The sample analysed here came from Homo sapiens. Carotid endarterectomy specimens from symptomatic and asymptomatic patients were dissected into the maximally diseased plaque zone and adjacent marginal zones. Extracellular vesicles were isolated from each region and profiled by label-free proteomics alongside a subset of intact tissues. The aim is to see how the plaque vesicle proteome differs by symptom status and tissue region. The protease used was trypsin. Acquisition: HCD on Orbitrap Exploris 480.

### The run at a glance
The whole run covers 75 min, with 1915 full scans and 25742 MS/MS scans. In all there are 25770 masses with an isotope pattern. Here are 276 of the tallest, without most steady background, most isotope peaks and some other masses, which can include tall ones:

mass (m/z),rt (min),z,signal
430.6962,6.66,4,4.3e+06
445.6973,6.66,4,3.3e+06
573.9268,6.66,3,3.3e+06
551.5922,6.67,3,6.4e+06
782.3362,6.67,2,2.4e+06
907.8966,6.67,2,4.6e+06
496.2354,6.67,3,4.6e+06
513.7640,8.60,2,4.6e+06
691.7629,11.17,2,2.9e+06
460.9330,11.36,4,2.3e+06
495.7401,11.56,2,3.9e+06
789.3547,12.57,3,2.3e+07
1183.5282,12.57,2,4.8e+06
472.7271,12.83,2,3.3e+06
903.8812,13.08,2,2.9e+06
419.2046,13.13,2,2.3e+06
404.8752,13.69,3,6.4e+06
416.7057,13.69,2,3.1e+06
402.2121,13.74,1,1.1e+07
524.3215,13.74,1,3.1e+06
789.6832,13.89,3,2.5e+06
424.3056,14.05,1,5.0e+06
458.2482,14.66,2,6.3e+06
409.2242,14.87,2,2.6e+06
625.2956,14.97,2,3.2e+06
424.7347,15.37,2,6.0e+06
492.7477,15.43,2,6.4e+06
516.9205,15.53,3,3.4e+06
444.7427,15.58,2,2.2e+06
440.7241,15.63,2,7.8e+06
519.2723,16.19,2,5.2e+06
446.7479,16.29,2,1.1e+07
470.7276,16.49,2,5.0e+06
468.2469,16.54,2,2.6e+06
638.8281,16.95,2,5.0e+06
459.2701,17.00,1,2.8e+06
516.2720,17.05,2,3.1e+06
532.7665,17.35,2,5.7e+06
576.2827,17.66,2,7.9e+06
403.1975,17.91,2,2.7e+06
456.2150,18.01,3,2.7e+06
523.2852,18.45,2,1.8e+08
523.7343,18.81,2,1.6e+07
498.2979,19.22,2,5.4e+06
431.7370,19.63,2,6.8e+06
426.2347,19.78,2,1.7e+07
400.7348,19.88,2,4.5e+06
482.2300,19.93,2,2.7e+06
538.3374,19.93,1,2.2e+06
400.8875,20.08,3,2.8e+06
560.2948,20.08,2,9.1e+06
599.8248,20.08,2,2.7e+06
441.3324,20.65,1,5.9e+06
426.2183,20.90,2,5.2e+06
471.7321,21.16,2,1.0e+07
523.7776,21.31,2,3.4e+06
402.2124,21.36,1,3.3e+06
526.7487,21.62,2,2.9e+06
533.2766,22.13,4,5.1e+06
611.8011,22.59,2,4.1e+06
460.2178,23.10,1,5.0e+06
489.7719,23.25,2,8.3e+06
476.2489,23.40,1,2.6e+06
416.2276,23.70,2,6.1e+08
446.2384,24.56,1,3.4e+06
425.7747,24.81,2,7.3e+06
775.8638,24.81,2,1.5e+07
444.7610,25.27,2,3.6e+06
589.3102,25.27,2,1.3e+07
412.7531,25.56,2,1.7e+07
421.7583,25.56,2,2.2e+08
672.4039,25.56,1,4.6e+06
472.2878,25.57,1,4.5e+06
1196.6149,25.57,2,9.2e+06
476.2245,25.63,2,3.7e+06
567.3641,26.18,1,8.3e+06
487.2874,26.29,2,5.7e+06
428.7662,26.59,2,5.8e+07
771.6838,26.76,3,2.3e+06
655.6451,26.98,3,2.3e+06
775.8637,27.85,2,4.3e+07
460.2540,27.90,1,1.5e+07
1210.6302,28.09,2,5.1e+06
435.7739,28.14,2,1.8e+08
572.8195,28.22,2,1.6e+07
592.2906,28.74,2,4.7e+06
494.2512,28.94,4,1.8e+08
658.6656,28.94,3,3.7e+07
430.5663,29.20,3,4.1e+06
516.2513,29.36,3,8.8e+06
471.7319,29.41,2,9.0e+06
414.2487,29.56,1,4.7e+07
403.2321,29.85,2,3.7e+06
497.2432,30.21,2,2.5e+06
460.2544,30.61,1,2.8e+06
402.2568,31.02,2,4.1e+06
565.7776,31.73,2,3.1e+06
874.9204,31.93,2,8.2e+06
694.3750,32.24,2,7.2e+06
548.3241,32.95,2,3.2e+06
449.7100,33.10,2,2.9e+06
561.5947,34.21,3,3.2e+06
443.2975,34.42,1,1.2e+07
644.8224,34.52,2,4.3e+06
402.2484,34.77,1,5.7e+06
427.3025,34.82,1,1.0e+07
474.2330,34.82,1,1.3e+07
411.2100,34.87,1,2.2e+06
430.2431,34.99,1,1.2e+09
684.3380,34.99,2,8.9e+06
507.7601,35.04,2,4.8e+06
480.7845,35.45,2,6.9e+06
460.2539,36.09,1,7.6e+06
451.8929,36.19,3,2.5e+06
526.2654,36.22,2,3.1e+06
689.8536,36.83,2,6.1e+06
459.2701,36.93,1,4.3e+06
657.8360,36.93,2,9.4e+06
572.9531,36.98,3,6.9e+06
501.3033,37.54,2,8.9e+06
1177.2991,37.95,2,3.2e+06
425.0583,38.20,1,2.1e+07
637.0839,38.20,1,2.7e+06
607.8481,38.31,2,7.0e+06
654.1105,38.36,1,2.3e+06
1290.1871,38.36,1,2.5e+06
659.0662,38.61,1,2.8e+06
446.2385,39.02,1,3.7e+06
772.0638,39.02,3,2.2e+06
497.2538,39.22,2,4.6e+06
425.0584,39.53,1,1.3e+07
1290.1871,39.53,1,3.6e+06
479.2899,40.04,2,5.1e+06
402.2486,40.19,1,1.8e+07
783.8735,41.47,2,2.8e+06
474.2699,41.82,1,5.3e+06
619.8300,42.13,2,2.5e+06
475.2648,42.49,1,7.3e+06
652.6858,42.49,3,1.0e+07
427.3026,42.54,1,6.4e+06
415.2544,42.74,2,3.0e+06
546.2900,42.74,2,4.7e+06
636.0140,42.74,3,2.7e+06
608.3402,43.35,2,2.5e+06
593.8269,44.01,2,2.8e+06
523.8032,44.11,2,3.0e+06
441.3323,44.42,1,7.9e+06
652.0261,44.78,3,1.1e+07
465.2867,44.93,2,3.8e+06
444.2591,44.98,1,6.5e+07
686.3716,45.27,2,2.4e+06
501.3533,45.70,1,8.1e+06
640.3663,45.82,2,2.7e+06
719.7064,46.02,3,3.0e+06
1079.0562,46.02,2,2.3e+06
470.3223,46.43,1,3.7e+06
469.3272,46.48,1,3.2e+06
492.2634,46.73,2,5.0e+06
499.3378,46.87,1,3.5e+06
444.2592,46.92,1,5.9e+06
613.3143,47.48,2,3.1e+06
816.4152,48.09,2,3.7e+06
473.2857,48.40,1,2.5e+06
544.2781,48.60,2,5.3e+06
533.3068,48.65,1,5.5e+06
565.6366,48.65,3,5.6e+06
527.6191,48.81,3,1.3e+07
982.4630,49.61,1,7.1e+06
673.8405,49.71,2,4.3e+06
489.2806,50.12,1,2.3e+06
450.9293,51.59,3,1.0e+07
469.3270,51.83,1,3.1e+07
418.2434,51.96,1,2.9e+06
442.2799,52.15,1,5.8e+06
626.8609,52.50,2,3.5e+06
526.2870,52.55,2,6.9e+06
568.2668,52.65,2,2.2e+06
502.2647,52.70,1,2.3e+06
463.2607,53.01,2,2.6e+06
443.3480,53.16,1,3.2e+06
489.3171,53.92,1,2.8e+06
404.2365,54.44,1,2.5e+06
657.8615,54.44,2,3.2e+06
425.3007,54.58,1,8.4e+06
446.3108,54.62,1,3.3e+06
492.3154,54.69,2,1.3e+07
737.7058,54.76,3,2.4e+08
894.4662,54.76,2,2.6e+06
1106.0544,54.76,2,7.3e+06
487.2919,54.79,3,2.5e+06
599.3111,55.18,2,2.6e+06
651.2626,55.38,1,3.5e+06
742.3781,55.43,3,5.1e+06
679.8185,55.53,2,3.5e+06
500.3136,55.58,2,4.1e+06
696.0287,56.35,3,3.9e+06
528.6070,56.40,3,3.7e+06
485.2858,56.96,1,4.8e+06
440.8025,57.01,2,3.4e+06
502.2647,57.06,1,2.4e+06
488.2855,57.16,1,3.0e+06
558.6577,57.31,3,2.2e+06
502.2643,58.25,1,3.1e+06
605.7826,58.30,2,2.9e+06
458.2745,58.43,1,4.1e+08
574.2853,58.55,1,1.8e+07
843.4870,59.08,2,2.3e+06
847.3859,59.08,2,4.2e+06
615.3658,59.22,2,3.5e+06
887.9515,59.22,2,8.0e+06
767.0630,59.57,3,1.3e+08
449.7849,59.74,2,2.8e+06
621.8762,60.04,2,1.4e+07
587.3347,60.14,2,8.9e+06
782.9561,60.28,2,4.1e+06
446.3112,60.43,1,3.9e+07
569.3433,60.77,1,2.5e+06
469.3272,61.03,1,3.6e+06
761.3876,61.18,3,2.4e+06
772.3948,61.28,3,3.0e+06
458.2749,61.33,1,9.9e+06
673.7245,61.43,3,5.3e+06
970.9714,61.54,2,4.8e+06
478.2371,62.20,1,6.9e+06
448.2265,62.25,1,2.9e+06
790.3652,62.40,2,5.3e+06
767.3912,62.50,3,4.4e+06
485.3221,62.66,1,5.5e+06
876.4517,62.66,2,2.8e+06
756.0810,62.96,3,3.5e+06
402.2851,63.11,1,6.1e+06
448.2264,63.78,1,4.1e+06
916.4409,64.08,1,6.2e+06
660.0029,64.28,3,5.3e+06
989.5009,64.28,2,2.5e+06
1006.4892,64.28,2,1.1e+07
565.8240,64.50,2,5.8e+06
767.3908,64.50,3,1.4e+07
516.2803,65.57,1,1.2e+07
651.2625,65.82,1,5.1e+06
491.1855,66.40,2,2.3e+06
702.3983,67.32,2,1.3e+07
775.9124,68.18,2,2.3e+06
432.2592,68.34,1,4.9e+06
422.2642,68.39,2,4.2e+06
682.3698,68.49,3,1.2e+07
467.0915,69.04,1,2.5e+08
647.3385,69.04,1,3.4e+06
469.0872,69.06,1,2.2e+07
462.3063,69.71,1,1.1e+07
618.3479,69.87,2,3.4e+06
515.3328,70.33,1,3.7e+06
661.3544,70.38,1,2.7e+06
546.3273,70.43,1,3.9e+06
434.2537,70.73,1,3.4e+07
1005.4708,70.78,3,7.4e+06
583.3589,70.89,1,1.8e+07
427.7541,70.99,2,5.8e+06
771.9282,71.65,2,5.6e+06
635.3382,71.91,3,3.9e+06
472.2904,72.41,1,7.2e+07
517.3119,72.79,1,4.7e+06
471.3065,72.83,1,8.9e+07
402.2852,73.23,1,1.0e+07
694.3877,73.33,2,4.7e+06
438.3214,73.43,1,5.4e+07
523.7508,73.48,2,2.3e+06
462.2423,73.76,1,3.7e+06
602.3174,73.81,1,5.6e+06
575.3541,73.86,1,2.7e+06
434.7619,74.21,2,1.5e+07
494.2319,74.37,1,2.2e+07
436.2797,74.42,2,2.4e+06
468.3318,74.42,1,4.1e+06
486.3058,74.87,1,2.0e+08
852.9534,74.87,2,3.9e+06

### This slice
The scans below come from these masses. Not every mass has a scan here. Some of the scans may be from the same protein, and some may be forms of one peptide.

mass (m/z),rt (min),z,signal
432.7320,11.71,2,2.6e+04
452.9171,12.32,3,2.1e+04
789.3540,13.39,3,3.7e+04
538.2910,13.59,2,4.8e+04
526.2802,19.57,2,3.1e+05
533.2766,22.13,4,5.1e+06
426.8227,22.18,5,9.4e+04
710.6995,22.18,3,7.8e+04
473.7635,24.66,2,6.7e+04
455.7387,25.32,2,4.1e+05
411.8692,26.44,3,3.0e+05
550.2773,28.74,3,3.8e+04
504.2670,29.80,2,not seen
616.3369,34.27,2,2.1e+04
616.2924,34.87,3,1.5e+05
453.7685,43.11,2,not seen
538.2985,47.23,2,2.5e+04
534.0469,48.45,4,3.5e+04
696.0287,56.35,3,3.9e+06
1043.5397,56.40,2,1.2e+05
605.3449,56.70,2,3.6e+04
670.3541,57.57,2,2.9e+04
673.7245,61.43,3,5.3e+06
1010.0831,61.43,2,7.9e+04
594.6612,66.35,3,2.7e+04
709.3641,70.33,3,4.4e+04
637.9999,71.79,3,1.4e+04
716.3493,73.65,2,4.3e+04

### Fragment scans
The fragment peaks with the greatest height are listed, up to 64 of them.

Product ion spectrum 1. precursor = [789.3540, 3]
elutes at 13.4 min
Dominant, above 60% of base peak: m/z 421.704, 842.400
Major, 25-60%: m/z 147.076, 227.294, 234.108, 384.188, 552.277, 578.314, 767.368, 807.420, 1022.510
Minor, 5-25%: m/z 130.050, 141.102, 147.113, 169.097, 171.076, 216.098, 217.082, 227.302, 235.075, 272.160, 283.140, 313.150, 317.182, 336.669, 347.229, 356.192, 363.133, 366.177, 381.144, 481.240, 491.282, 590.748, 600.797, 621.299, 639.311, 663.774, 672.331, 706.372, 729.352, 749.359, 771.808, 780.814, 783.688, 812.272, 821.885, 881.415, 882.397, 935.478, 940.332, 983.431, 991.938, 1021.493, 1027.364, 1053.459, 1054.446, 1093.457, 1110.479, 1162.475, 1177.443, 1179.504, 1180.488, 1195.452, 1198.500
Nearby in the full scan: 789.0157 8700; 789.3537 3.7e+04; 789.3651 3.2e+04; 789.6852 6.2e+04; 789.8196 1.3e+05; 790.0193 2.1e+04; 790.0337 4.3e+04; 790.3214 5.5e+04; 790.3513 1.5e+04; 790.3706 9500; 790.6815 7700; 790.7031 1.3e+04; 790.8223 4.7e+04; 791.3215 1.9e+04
Possible identities:
#1 APNTPASGANGDGSM(+15.99)SQTQSGSTVK - 0.99
Source protein: Protease 1 (P15636, Achromobacter lyticus), a common contaminant
Labelled peaks:
141.102  a2
147.113  y1
169.097  b2
216.098  internal NT
235.075  internal SM(+15.99)
283.140  b3
313.150  internal PNT
347.229  y3
356.192  a4
363.133  internal M(+15.99)SQ
366.177  b4-H2O
384.188  b4
481.240  b5
491.282  y5
552.277  b6
578.314  y6
621.299  b7-H2O
639.311  b7
706.372  y7
749.359  b9-H2O
767.368  b9
807.420  y8
881.415  b10
935.478  y9
983.431  y21-NH3 2+
991.938  y21 2+
1022.510  y10
1053.459  b12
1093.457  b13-NH3
1110.479  b13
1179.504  b14-H2O
1180.488  b14-NH3

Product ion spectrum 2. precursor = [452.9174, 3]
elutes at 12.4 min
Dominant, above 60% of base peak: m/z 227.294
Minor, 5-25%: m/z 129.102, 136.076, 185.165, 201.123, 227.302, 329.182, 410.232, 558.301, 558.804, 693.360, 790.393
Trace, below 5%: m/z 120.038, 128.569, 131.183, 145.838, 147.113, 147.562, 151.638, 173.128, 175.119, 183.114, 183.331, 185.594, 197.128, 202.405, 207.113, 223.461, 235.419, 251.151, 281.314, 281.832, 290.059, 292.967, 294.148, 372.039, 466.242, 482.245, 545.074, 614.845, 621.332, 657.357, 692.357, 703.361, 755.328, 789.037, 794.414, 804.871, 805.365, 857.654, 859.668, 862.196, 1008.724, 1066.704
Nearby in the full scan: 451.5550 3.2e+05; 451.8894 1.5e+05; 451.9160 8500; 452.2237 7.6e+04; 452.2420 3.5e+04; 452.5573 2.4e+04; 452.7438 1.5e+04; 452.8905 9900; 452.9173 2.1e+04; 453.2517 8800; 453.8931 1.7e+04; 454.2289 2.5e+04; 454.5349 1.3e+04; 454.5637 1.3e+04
Possible identities:
#1 GAIAIHHPNVAEK - 0.90
Source protein: Protease 1 (P15636, Achromobacter lyticus), a common contaminant
Labelled peaks:
129.102  y1-H2O
147.113  y1
329.182  y6 2+
410.232  y11 3+
466.242  y8 2+
558.301  y10 2+
558.804  y10 2+ isotope
614.845  y11 2+
657.357  y6
794.414  y7

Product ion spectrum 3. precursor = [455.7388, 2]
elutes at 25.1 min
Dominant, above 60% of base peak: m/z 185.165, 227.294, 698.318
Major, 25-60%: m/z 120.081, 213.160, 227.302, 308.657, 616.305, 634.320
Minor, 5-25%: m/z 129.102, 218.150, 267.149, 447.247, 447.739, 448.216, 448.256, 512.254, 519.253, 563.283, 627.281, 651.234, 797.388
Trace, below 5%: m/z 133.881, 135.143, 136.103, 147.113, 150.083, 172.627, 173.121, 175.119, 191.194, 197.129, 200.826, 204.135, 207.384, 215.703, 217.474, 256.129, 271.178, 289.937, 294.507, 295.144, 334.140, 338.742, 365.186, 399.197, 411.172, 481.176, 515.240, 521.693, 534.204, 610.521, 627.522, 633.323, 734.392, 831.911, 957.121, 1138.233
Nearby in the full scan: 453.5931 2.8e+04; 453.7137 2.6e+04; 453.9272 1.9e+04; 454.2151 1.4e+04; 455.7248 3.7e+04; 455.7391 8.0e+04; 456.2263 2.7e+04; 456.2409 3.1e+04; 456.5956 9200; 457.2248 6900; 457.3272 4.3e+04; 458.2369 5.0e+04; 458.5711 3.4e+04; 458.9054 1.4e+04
Possible identities:
#1 LVADFM(+15.99)AK - 0.99
Source protein: All-trans-retinol dehydrogenase [NAD(+)] ADH1B (ADH1B, P00325) (or a close relative)
Labelled peaks:
120.081  imm(F)
129.102  y1-H2O
147.113  y1
185.165  a2
213.160  b2
218.150  y2
334.140  internal ADF
365.186  y3
399.197  y7 2+
448.256  y4-CH4SO
481.176  internal ADFM(+15.99)
512.254  y4
563.283  y5-CH4SO
627.281  y5
634.320  y6-CH4SO
698.318  y6
797.388  y7

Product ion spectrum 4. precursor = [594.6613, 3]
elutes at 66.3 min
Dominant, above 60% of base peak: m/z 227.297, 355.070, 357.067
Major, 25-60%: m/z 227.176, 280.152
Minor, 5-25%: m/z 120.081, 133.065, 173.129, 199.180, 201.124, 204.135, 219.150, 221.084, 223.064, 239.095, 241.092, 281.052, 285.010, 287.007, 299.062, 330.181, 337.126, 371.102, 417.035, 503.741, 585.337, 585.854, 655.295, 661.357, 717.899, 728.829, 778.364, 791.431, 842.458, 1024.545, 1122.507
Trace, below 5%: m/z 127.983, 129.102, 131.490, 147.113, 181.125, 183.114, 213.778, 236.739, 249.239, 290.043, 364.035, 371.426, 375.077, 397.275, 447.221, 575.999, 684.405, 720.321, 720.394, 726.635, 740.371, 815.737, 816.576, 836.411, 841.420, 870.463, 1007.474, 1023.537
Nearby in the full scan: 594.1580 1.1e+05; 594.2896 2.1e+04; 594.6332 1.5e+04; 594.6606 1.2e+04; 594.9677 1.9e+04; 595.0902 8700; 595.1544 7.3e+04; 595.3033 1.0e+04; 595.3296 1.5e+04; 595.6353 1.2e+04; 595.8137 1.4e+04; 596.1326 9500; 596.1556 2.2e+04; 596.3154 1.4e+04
Possible identities:
#1 VTFLGLQHW(+15.99)VPELAR - 0.35
#2 none of these - 0.65
Source protein: Lactadherin (MFGE8, Q08431), if the peptide is right
Labelled peaks:
120.081  imm(F)
173.129  a2
183.114  b2-H2O
201.124  b2
330.181  b3-H2O
585.337  y5
661.357  y11 2+
684.405  y6
717.899  y12 2+
791.431  y13 2+
1023.537  y8
1024.545  y8 isotope

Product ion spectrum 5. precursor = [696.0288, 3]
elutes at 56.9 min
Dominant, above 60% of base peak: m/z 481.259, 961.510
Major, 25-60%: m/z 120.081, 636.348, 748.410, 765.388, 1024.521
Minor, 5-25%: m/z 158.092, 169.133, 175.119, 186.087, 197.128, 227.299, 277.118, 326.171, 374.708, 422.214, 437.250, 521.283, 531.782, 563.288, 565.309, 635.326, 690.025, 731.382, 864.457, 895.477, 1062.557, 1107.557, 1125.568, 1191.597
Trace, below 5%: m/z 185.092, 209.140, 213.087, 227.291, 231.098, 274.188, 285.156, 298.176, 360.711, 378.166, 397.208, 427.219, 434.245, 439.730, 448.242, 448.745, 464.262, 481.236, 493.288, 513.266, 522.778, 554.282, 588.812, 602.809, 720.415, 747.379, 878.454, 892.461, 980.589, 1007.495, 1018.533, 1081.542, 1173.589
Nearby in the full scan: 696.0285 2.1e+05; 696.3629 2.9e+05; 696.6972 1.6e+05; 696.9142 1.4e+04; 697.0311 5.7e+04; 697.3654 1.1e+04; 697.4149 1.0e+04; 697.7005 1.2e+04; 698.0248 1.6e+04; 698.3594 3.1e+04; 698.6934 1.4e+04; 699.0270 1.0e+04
Possible identities:
#1 NAVHVNLFETPVEAQYVR - 0.99
Source protein: Lactadherin (MFGE8, Q08431)
Labelled peaks:
120.081  imm(F)
158.092  a2
169.133  internal PV-CO
175.119  y1
186.087  b2
197.128  internal PV
213.087  internal ET-H2O
231.098  internal ET
274.188  y2
277.118  internal FE
285.156  b3
298.176  internal TPV
326.171  internal PVE
374.708  b7 2+
378.166  internal FET
397.208  internal PVEA
422.214  b4
427.219  internal ETPV
437.250  y3
439.730  b8-NH3 2+
448.242  b8 2+
464.262  internal HVNL
481.259  y8 2+
493.288  a5
521.283  b5
522.778  y9-H2O 2+
531.782  y9 2+
554.282  b10-H2O 2+
563.288  b10 2+
565.309  y4
602.809  b11-H2O 2+
635.326  b6
636.348  y5
690.025  parent-H2O 3+
720.415  a7
731.382  b7-NH3
747.379  y6-H2O
748.410  b7
765.388  y6
864.457  y7
878.454  b8-NH3
892.461  y15-H2O 2+
895.477  b8
961.510  y8
1007.495  b9-NH3
1024.521  b9
1062.557  y9
1107.557  b10-H2O
1125.568  b10
1173.589  y10-H2O
1191.597  y10

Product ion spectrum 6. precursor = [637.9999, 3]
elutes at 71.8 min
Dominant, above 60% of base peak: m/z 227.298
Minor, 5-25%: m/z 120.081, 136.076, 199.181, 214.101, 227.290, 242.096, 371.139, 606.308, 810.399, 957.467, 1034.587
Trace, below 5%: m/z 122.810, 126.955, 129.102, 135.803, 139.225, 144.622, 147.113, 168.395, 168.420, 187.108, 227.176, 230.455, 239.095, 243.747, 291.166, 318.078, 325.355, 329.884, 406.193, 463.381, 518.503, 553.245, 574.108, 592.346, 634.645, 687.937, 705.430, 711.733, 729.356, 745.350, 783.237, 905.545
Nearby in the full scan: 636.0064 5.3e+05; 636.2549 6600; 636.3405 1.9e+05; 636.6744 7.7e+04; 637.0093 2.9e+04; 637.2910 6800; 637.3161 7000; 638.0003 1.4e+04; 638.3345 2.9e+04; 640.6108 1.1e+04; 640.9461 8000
Possible identities:
#1 LIPVPANSYFGFSIDSGK - 0.99
Source protein: a variant or close relative of Integrin alpha-7 (ITGA7, Q13683)
Labelled peaks:
120.081  imm(F)
129.102  y1-H2O
136.076  imm(Y)
147.113  y1
187.108  y2-NH3
199.181  a2
227.176  b2
291.166  y3
406.193  y4
606.308  y6
705.430  b7
745.350  y14 2+
810.399  y8
957.467  y9

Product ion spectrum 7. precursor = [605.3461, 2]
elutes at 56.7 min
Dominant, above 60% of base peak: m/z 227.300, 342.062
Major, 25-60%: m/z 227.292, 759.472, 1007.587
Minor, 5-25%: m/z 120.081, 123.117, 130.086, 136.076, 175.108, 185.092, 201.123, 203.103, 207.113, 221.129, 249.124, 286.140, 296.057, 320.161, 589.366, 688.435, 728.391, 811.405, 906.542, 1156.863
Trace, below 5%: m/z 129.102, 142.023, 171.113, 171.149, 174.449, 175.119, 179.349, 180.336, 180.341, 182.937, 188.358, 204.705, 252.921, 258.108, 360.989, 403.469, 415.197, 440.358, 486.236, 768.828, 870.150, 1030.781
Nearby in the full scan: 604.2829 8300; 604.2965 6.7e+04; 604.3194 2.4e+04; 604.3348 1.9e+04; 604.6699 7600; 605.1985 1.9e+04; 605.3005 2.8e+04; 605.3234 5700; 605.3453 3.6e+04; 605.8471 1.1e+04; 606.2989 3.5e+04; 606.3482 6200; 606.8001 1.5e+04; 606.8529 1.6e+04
Possible identities:
#1 TTTFAVTSILR - 0.99
Source protein: Immunoglobulin heavy constant alpha 1 (IGHA1, P01876)
Labelled peaks:
120.081  imm(F)
175.108  a2
175.119  y1
185.092  b2-H2O
203.103  b2
286.140  b3-H2O
320.161  internal TFA
589.366  y5
688.435  y6
759.472  y7
906.542  y8
1007.587  y9

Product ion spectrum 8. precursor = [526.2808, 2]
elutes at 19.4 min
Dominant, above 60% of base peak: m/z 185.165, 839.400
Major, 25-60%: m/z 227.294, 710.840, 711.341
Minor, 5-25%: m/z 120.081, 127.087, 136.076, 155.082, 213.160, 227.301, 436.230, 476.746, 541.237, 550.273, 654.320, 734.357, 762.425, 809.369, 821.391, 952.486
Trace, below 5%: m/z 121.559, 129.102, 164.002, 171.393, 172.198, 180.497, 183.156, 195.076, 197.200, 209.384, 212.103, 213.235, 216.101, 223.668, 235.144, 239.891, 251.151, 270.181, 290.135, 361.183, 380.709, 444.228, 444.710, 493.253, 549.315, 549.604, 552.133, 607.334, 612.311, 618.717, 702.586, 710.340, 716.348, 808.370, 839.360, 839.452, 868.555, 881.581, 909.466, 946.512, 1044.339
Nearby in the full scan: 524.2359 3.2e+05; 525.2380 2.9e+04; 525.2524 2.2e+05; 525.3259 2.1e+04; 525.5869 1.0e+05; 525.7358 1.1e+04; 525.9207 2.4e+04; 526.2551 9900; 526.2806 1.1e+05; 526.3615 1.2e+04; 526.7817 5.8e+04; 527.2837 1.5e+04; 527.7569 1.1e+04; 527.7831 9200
Possible identities:
#1 VLGQLHGGPSS - 0.99
Source protein: Protease 1 (P15636, Achromobacter lyticus), a common contaminant
Labelled peaks:
127.087  internal GP-CO
155.082  internal GP
185.165  a2
212.103  internal GGP
213.160  b2
251.151  internal LH
270.181  b3
290.135  y3
436.230  internal GQLH
476.746  y10 2+
541.237  y6
654.320  y7
762.425  b8
821.391  y9-H2O
839.400  y9
946.512  b10
952.486  y10

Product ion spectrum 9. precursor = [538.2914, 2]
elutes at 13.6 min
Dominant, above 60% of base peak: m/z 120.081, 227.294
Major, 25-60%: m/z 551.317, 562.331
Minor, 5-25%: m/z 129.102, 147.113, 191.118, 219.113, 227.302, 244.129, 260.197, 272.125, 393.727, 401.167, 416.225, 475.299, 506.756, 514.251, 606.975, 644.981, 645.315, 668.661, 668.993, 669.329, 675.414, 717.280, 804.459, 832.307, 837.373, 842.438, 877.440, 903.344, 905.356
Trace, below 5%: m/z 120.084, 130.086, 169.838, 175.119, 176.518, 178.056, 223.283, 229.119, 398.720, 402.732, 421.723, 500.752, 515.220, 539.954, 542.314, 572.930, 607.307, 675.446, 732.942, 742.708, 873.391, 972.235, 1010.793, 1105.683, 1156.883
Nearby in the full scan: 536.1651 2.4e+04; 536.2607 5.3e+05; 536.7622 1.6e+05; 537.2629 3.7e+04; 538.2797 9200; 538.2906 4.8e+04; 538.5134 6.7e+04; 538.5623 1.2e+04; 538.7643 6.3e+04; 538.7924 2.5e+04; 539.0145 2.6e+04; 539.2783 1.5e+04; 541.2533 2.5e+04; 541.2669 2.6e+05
Possible identities:
#1 N(+0.98)GVELSATRK - 0.98
Source protein: Neuroplastin (NPTN, Q9Y639)
Labelled peaks:
129.102  y1-H2O
130.086  y1-NH3
147.113  y1
244.129  a3
272.125  b3
393.727  y7-H2O 2+
401.167  b4
402.732  y7 2+
475.299  y4
514.251  b5
562.331  y5
675.414  y6
804.459  y7

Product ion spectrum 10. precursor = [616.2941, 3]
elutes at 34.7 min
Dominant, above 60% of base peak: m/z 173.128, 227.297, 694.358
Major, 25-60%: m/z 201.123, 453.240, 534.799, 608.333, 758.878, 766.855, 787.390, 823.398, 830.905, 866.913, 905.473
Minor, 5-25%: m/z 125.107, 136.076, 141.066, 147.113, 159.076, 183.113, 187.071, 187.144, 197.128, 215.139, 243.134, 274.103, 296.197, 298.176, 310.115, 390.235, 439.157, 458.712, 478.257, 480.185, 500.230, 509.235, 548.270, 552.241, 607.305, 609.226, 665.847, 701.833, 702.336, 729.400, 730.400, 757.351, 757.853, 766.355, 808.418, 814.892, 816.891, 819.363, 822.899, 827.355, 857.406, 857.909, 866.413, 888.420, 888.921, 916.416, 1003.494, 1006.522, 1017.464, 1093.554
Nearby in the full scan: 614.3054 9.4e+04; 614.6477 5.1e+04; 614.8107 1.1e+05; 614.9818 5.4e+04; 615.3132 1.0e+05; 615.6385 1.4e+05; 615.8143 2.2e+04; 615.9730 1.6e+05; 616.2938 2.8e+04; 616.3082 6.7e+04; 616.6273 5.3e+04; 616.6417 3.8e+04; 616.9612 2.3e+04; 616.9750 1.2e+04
Possible identities:
#1 ADSGEGDFLAEGGGVRGPR - 0.99
Source protein: Fibrinogen alpha chain (FGA, P02671)
Labelled peaks:
159.076  a2
187.071  b2
274.103  b3
478.257  y10 2+
534.799  y11 2+
608.333  y12 2+
665.847  y13 2+
694.358  y14 2+
758.878  y15 2+
787.390  y16 2+
830.905  y17 2+
888.420  y18 2+
888.921  y18 2+ isotope

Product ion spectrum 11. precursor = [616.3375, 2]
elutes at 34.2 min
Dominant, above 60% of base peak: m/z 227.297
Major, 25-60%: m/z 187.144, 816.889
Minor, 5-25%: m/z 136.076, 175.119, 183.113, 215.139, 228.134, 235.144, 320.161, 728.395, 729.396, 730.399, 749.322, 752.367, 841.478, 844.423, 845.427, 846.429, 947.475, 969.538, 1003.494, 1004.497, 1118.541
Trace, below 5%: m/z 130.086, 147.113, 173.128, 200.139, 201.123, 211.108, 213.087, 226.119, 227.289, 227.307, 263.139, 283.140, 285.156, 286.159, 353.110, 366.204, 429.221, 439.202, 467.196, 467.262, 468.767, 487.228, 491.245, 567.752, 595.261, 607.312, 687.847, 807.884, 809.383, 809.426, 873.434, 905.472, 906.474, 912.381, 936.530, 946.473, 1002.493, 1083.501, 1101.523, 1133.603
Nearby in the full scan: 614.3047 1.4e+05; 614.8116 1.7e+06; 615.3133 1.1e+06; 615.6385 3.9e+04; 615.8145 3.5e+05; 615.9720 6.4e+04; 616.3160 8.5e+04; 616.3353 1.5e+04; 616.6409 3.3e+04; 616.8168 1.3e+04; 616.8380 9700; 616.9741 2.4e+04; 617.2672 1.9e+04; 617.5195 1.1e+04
Possible identities:
#1 VYGAPQLQVEK - 0.90
Source protein: Alpha-1,3-mannosyl-glycoprotein 2-beta-N-acetylglucosaminyltransferase (MGAT1, P26572)
Labelled peaks:
130.086  y1-NH3
136.076  imm(Y)
147.113  y1
235.144  a2
263.139  b2
320.161  b3
729.396  b7
841.478  y7
969.538  y9

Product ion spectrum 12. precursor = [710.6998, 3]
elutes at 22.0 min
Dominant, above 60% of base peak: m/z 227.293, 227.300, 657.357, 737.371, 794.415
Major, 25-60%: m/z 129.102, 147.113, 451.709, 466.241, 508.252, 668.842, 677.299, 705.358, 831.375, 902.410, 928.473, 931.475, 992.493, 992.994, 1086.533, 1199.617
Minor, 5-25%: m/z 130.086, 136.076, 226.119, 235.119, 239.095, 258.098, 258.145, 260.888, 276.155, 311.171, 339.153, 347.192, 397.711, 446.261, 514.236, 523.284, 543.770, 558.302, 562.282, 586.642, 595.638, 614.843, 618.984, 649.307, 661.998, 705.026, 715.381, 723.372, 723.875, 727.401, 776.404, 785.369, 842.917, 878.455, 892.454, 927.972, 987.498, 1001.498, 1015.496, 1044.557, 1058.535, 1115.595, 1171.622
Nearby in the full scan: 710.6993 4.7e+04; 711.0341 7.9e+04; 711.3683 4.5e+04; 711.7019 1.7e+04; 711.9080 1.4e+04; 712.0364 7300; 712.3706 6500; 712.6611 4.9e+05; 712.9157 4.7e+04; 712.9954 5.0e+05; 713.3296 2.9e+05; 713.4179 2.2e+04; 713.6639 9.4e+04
Relative to scan 2, this peptide measures about 773.35 Da heavier. Recurring here: scan 2's y1, y6, y7, y8 2+, y10 2+ and y11 2+.
Possible identities:
#1 RDQNYPGAIAIHHPNVAEK - 0.99
Source protein: Protease 1 (P15636, Achromobacter lyticus), a common contaminant
Labelled peaks:
129.102  y1-H2O
130.086  y1-NH3
136.076  imm(Y)
147.113  y1
226.119  internal PGA
235.119  internal HP
258.145  y2-H2O
276.155  y2
311.171  internal PNV
339.153  b5 2+
347.192  y3
397.711  y7 2+
446.261  y4
451.709  b8 2+
466.241  y8 2+
508.252  b9 2+
514.236  b4
543.770  b10 2+
558.302  y10 2+
614.843  y11 2+
649.307  a5
657.357  y6
668.842  b12 2+
677.299  b5
705.026  parent-NH3 3+
705.358  parent-NH3 3+ isotope
727.401  y14 2+
737.371  b13 2+
776.404  y7-H2O
794.415  y7
831.375  b7
842.917  b15 2+
892.454  b16 2+
902.410  b8
927.972  b17 2+
931.475  y8
987.498  y18 2+
992.493  b18 2+
992.994  b18 2+ isotope
1015.496  b9
1044.557  y9
1058.535  a10
1086.533  b10
1115.595  y10
1171.622  a11
1199.617  b11

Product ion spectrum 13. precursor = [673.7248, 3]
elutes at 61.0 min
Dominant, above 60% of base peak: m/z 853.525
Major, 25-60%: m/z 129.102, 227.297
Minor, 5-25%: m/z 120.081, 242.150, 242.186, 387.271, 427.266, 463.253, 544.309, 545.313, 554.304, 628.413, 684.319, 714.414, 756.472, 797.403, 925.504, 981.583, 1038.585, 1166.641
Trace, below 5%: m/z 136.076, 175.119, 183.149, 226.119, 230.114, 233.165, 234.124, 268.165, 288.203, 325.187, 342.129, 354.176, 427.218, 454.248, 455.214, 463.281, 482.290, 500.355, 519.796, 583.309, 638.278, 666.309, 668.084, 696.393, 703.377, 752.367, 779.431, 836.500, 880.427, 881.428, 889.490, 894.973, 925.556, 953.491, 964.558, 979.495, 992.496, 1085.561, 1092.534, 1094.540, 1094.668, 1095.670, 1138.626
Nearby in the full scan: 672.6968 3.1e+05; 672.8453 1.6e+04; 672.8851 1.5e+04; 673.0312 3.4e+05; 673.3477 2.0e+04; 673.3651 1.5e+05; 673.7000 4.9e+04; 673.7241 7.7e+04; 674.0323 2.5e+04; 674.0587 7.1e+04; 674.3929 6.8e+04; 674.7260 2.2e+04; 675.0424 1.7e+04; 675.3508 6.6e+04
Possible identities:
#1 LKPEDITQIQPQQLVLR - 0.99
Source protein: Integrin beta-1 (ITGB1, P05556)
Labelled peaks:
175.119  y1
226.119  internal QP
230.114  internal TQ
242.150  internal QI
242.186  b2
288.203  y2
342.129  internal PED
354.176  internal QPQ
387.271  y3
427.266  y7 2+
454.248  b8-H2O 2+
455.214  internal PEDI
463.253  b8 2+
500.355  y4
519.796  b9 2+
583.309  b5
628.413  y5
684.319  internal PEDITQ
696.393  b6
756.472  y6
779.431  b7-H2O
836.500  y7-NH3
853.525  y7
889.490  y15 2+
925.504  b8
964.558  y8-NH3
981.583  y8
1038.585  b9
1094.668  y9
1095.670  y9 isotope
1166.641  b10
Probably co-isolated: APEEPNIQVNPLGIPVNSK, charge 3, m/z 672.70; its peaks: y5 544.309, b6 638.278, y7 714.414, b10 1092.534

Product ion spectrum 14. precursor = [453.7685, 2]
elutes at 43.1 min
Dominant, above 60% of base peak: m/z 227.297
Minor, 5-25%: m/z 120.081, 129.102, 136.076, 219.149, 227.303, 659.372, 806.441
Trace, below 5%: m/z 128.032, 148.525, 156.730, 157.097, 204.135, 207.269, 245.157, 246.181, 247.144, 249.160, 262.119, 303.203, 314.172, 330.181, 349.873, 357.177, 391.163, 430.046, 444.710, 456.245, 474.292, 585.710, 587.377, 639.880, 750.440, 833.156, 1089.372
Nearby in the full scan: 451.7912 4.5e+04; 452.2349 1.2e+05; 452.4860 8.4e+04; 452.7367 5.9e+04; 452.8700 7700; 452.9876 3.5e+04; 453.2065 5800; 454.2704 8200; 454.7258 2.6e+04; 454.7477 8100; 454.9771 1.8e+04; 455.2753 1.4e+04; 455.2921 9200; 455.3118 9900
Possible identities:
#1 GVYLIDVK - 0.80
#2 none of these - 0.20
Source protein: Filamin-A (FLNA, P21333), if the peptide is right
Labelled peaks:
129.102  a2
136.076  imm(Y)
157.097  b2
246.181  y2
474.292  y4
587.377  y5
750.440  y6

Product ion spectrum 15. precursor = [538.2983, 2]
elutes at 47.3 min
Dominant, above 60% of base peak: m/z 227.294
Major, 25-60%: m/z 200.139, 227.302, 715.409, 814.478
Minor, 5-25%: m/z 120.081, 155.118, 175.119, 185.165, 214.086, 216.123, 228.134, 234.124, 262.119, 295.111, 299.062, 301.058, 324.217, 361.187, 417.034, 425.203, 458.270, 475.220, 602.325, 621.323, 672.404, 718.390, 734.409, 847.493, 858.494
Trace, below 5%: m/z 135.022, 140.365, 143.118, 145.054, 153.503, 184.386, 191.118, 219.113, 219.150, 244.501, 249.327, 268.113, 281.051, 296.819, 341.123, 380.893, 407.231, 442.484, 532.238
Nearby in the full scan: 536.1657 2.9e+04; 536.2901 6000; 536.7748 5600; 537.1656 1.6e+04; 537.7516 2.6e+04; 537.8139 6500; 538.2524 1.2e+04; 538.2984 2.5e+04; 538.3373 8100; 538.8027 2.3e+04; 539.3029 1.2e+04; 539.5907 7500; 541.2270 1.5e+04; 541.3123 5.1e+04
Possible identities:
#1 NFVIN(+0.98)VVNR - 0.50
#2 NFVINVVN(+0.98)R - 0.45
These differ only in where the modification sits.
Source protein: Collagen alpha-2(VI) chain (COL6A2, P12110)
Labelled peaks, taking the likeliest candidate:
120.081  imm(F)
175.119  y1
234.124  a2
262.119  b2
361.187  b3
602.325  y5
715.409  y6
814.478  y7

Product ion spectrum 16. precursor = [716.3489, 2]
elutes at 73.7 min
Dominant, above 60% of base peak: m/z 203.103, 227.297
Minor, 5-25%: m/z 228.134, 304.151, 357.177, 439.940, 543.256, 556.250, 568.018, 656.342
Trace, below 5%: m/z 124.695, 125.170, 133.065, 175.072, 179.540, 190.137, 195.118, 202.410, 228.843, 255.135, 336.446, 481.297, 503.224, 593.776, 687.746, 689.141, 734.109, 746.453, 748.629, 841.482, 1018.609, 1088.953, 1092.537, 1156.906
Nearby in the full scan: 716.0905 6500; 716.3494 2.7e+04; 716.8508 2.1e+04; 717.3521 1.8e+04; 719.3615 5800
Possible identities:
#1 NLEWIAGGTWTPS - 0.99
Source protein: Collagen alpha-2(VI) chain (COL6A2, P12110)
Labelled peaks:
203.103  y2
228.134  b2
304.151  y3
357.177  b3
543.256  b4
656.342  b5

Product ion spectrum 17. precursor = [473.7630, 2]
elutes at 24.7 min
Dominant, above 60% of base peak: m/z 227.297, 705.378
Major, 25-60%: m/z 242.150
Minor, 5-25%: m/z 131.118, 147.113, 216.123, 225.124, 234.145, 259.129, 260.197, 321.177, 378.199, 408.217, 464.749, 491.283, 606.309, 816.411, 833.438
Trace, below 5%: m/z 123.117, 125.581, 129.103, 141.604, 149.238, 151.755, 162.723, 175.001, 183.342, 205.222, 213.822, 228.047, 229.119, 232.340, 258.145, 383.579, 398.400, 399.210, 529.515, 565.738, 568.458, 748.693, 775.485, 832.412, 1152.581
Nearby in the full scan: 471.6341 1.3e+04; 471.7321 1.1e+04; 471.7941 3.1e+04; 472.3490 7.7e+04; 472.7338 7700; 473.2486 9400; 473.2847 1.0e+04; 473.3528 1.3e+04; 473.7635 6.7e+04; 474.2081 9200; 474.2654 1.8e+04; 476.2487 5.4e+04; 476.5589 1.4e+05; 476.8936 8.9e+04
Possible identities:
#1 LQVDLGSSK - 0.99
Source protein: Lactadherin (MFGE8, Q08431)
Labelled peaks:
129.103  y1-H2O
147.113  y1
225.124  b2-NH3
229.119  internal DL
234.145  y2
242.150  b2
258.145  internal LGS
321.177  y3
378.199  y4
408.217  y8-H2O 2+
491.283  y5
606.309  y6
705.378  y7
816.411  y8-NH3
833.438  y8

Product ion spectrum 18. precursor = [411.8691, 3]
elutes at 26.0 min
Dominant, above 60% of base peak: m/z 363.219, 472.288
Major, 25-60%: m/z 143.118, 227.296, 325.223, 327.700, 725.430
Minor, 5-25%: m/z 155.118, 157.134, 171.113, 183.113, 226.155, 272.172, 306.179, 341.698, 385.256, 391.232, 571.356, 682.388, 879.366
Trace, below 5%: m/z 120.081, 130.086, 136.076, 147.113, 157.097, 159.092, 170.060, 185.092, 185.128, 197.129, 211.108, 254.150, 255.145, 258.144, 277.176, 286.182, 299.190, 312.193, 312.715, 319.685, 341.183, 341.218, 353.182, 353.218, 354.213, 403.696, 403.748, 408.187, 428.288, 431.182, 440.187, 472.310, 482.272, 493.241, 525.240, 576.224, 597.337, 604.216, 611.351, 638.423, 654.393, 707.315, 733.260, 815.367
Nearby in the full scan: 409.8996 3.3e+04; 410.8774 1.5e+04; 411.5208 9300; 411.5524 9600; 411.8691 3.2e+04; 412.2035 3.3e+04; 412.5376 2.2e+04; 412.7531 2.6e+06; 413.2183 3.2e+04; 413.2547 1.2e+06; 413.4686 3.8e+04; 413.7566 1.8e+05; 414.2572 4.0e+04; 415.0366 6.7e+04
Possible identities:
#1 AIGIGDM(+15.99)FHEK - 0.35
#2 none of these - 0.65
Source protein: Collagen alpha-2(VI) chain (COL6A2, P12110), if the peptide is right
Labelled peaks:
120.081  imm(F)
130.086  y1-NH3
147.113  y1
157.134  a2
185.128  b2
258.144  y2-H2O
408.187  y7-CH4SO 2+
431.182  y7-H2O 2+
440.187  y7 2+
493.241  y9-CH4SO 2+
525.240  y9 2+
707.315  y5
815.367  y7-CH4SO
879.366  y7

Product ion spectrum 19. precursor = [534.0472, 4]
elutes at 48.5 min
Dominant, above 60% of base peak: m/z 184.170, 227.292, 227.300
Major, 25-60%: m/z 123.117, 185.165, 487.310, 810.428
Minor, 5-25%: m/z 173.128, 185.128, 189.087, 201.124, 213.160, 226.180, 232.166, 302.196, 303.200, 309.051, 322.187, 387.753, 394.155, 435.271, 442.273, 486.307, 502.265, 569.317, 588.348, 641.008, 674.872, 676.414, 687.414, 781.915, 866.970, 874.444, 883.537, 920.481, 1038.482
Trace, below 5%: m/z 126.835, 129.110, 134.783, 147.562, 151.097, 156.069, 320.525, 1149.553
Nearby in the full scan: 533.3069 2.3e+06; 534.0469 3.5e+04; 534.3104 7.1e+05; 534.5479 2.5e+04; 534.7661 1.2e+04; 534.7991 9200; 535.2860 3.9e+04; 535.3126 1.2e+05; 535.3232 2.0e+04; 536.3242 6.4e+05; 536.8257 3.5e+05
Possible identities:
#1 LVTSIGDVVNHDPVVGDRLK - 0.90
Source protein: Glycogen phosphorylase, brain form (PYGB, P11216)
Labelled peaks:
185.165  a2
213.160  b2
442.273  y8 2+
588.348  y5
641.008  y18 3+
674.872  y12 2+
687.414  y6
781.915  y14 2+
810.428  y15 2+
866.970  y16 2+
883.537  y8

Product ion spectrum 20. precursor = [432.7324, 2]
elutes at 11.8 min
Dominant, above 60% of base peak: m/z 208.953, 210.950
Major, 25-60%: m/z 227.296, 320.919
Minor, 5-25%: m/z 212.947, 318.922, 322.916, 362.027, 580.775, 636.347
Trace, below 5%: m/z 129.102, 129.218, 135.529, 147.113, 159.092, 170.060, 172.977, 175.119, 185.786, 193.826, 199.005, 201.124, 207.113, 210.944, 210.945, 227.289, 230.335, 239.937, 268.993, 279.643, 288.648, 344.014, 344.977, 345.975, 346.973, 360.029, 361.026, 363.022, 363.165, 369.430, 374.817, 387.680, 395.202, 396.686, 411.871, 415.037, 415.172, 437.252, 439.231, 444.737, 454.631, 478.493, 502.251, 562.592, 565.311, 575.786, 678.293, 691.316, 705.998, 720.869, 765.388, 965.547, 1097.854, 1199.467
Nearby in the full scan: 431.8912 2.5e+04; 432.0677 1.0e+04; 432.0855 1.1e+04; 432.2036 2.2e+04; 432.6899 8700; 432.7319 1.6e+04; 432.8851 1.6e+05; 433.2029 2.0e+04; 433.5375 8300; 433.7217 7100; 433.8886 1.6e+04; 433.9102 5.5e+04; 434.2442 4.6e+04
Against scan 5, this peptide measures about 1221.61 Da lighter. Shared peaks include that scan's y1, y3, y4, y5 and y6.
Possible identities:
#1 VEAQYVR - 0.75
#2 none of these - 0.25
Source protein: Lactadherin (MFGE8, Q08431), if the peptide is right
Labelled peaks:
175.119  y1
201.124  a2
437.252  y3
565.311  y4
636.347  y5
765.388  y6

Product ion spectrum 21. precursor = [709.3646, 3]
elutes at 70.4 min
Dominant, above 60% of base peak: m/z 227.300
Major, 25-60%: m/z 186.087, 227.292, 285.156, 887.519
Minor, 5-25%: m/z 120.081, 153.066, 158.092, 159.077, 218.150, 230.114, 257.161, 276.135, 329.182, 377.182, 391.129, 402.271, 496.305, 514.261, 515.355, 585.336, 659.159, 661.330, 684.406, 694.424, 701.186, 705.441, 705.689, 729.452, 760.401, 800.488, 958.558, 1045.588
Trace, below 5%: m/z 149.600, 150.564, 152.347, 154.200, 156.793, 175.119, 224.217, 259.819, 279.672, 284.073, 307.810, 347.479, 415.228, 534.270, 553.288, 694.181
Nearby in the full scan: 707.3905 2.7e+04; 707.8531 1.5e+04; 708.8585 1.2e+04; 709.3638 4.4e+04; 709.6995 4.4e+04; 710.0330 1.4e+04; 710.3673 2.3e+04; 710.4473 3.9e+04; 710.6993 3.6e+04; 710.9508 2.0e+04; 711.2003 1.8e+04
Possible identities:
#1 NAVTQFVSSM(+15.99)SASADVLALAK - 0.99
Source protein: Putative cytochrome b-c1 complex subunit Rieske-like protein 1 (UQCRFS1P1, P0C7P4) (or a close relative)
Labelled peaks:
120.081  imm(F)
158.092  a2
159.077  internal SA
186.087  b2
218.150  y2
230.114  internal TQ
257.161  a3
276.135  internal QF
285.156  b3
329.182  internal VTQ
377.182  internal TQF
402.271  y4
514.261  b5
515.355  y5
661.330  b6
729.452  y7
760.401  b7
800.488  y8
887.519  y9
958.558  y10
1045.588  y11

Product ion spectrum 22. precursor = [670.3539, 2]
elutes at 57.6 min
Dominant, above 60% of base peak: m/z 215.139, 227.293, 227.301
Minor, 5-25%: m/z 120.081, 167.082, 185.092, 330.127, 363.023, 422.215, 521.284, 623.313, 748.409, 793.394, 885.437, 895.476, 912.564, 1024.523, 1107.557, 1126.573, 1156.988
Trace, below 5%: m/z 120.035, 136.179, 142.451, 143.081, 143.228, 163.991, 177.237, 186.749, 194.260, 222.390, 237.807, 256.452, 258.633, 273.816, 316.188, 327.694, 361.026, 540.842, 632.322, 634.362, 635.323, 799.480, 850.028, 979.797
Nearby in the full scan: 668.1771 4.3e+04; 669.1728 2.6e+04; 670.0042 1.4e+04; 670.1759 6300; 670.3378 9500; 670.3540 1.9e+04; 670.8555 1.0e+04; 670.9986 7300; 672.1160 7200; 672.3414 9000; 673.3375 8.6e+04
Relative to scan 5, this peptide measures about 746.37 Da lighter. Recurring here: that scan's b4, b5, b6, b7, b8 and b9. Moved by the same mass: that scan's y8 to 215.139 (y2 here), y9 to 316.188 (y3 here).
Possible identities:
#1 NAVHVNLFETPV - 0.99
Source protein: Lactadherin (MFGE8, Q08431)
Labelled peaks:
120.081  imm(F)
215.139  y2
316.188  y3
422.215  b4
521.284  b5
635.323  b6
748.409  b7
895.476  b8
1024.523  b9
1107.557  b10-H2O

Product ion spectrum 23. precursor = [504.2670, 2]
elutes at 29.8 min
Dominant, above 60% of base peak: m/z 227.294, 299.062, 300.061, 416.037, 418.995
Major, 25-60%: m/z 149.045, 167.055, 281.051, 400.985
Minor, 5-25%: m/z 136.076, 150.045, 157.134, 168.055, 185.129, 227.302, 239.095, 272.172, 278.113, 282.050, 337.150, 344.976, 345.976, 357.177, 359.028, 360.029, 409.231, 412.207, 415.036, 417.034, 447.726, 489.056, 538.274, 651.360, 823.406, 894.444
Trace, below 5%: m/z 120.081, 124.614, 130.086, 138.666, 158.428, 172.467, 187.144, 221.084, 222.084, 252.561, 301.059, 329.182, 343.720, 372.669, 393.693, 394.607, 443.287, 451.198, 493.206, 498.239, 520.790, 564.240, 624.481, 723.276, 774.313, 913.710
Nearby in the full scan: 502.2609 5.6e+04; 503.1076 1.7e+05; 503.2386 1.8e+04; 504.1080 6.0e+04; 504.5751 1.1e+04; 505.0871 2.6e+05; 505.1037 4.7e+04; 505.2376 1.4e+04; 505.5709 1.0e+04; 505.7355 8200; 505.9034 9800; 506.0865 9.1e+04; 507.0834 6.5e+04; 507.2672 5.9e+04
Possible identities:
#1 LAGDIEHPR - 0.90
Source protein: Prolow-density lipoprotein receptor-related protein 1 (LRP1, Q07954)
Labelled peaks:
157.134  a2
185.129  b2
272.172  y2
329.182  a4
357.177  b4
409.231  y3
412.207  y7 2+
447.726  y8 2+
538.274  y4
651.360  y5
823.406  y7
894.444  y8

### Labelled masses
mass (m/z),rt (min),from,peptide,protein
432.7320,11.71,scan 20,VEAQYVR (uncertain),"MFGE8, if the peptide is right"
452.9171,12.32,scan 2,GAIAIHHPNVAEK,"Protease 1 (P15636) of Achromobacter lyticus, a contaminant"
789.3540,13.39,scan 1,APNTPASGANGDGSM(+15.99)SQTQSGSTVK,"Protease 1 (P15636) of Achromobacter lyticus, a contaminant"
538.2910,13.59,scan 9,N(+0.98)GVELSATRK,NPTN
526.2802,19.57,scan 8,VLGQLHGGPSS,"Protease 1 (P15636) of Achromobacter lyticus, a contaminant"
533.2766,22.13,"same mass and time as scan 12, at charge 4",RDQNYPGAIAIHHPNVAEK,"Protease 1 (P15636) of Achromobacter lyticus, a contaminant"
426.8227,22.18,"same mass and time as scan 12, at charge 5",RDQNYPGAIAIHHPNVAEK,"Protease 1 (P15636) of Achromobacter lyticus, a contaminant"
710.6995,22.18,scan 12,RDQNYPGAIAIHHPNVAEK,"Protease 1 (P15636) of Achromobacter lyticus, a contaminant"
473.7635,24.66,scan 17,LQVDLGSSK,MFGE8
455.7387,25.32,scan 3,LVADFM(+15.99)AK,ADH1B (or a close relative)
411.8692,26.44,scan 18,AIGIGDM(+15.99)FHEK (only a guess),"COL6A2, if the peptide is right"
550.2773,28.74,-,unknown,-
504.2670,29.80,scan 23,LAGDIEHPR,LRP1
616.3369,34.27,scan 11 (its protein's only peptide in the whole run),VYGAPQLQVEK,MGAT1 (rests on one peptide)
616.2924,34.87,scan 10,ADSGEGDFLAEGGGVRGPR,FGA
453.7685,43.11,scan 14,GVYLIDVK (uncertain),"FLNA, if the peptide is right"
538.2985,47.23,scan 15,NFVIN(+0.98)VVNR (site uncertain),COL6A2
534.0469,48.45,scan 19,LVTSIGDVVNHDPVVGDRLK,PYGB
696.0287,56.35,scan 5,NAVHVNLFETPVEAQYVR,MFGE8
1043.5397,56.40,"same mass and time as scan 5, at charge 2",NAVHVNLFETPVEAQYVR,MFGE8
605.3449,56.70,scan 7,TTTFAVTSILR,IGHA1
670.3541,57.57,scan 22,NAVHVNLFETPV,MFGE8
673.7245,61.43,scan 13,LKPEDITQIQPQQLVLR,ITGB1
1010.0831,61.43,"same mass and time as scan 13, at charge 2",LKPEDITQIQPQQLVLR,ITGB1
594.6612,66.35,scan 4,VTFLGLQHW(+15.99)VPELAR (only a guess),"MFGE8, if the peptide is right"
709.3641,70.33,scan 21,NAVTQFVSSM(+15.99)SASADVLALAK,UQCRFS1P1 (or a close relative)
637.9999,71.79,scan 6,LIPVPANSYFGFSIDSGK,a variant or close relative of ITGA7
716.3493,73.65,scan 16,NLEWIAGGTWTPS,COL6A2

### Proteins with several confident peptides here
- Scans 1, 2, 8 and 12: 4 peptides of Protease 1 (P15636, Achromobacter lyticus), a common contaminant. These scans cover residues 287-311, 342-360 and 410-420 of its 653 residues.
- Scans 5, 17 and 22: 3 peptides of Lactadherin (MFGE8, Q08431). These scans cover residues 189-206 and 289-297 of its 387 residues. Scans 4 and 20 may belong here too.
- Scans 15 and 16: 2 peptides of Collagen alpha-2(VI) chain (COL6A2, P12110). These scans cover residues 636-644 and 693-705 of its 1019 residues. Scan 18 may belong here too.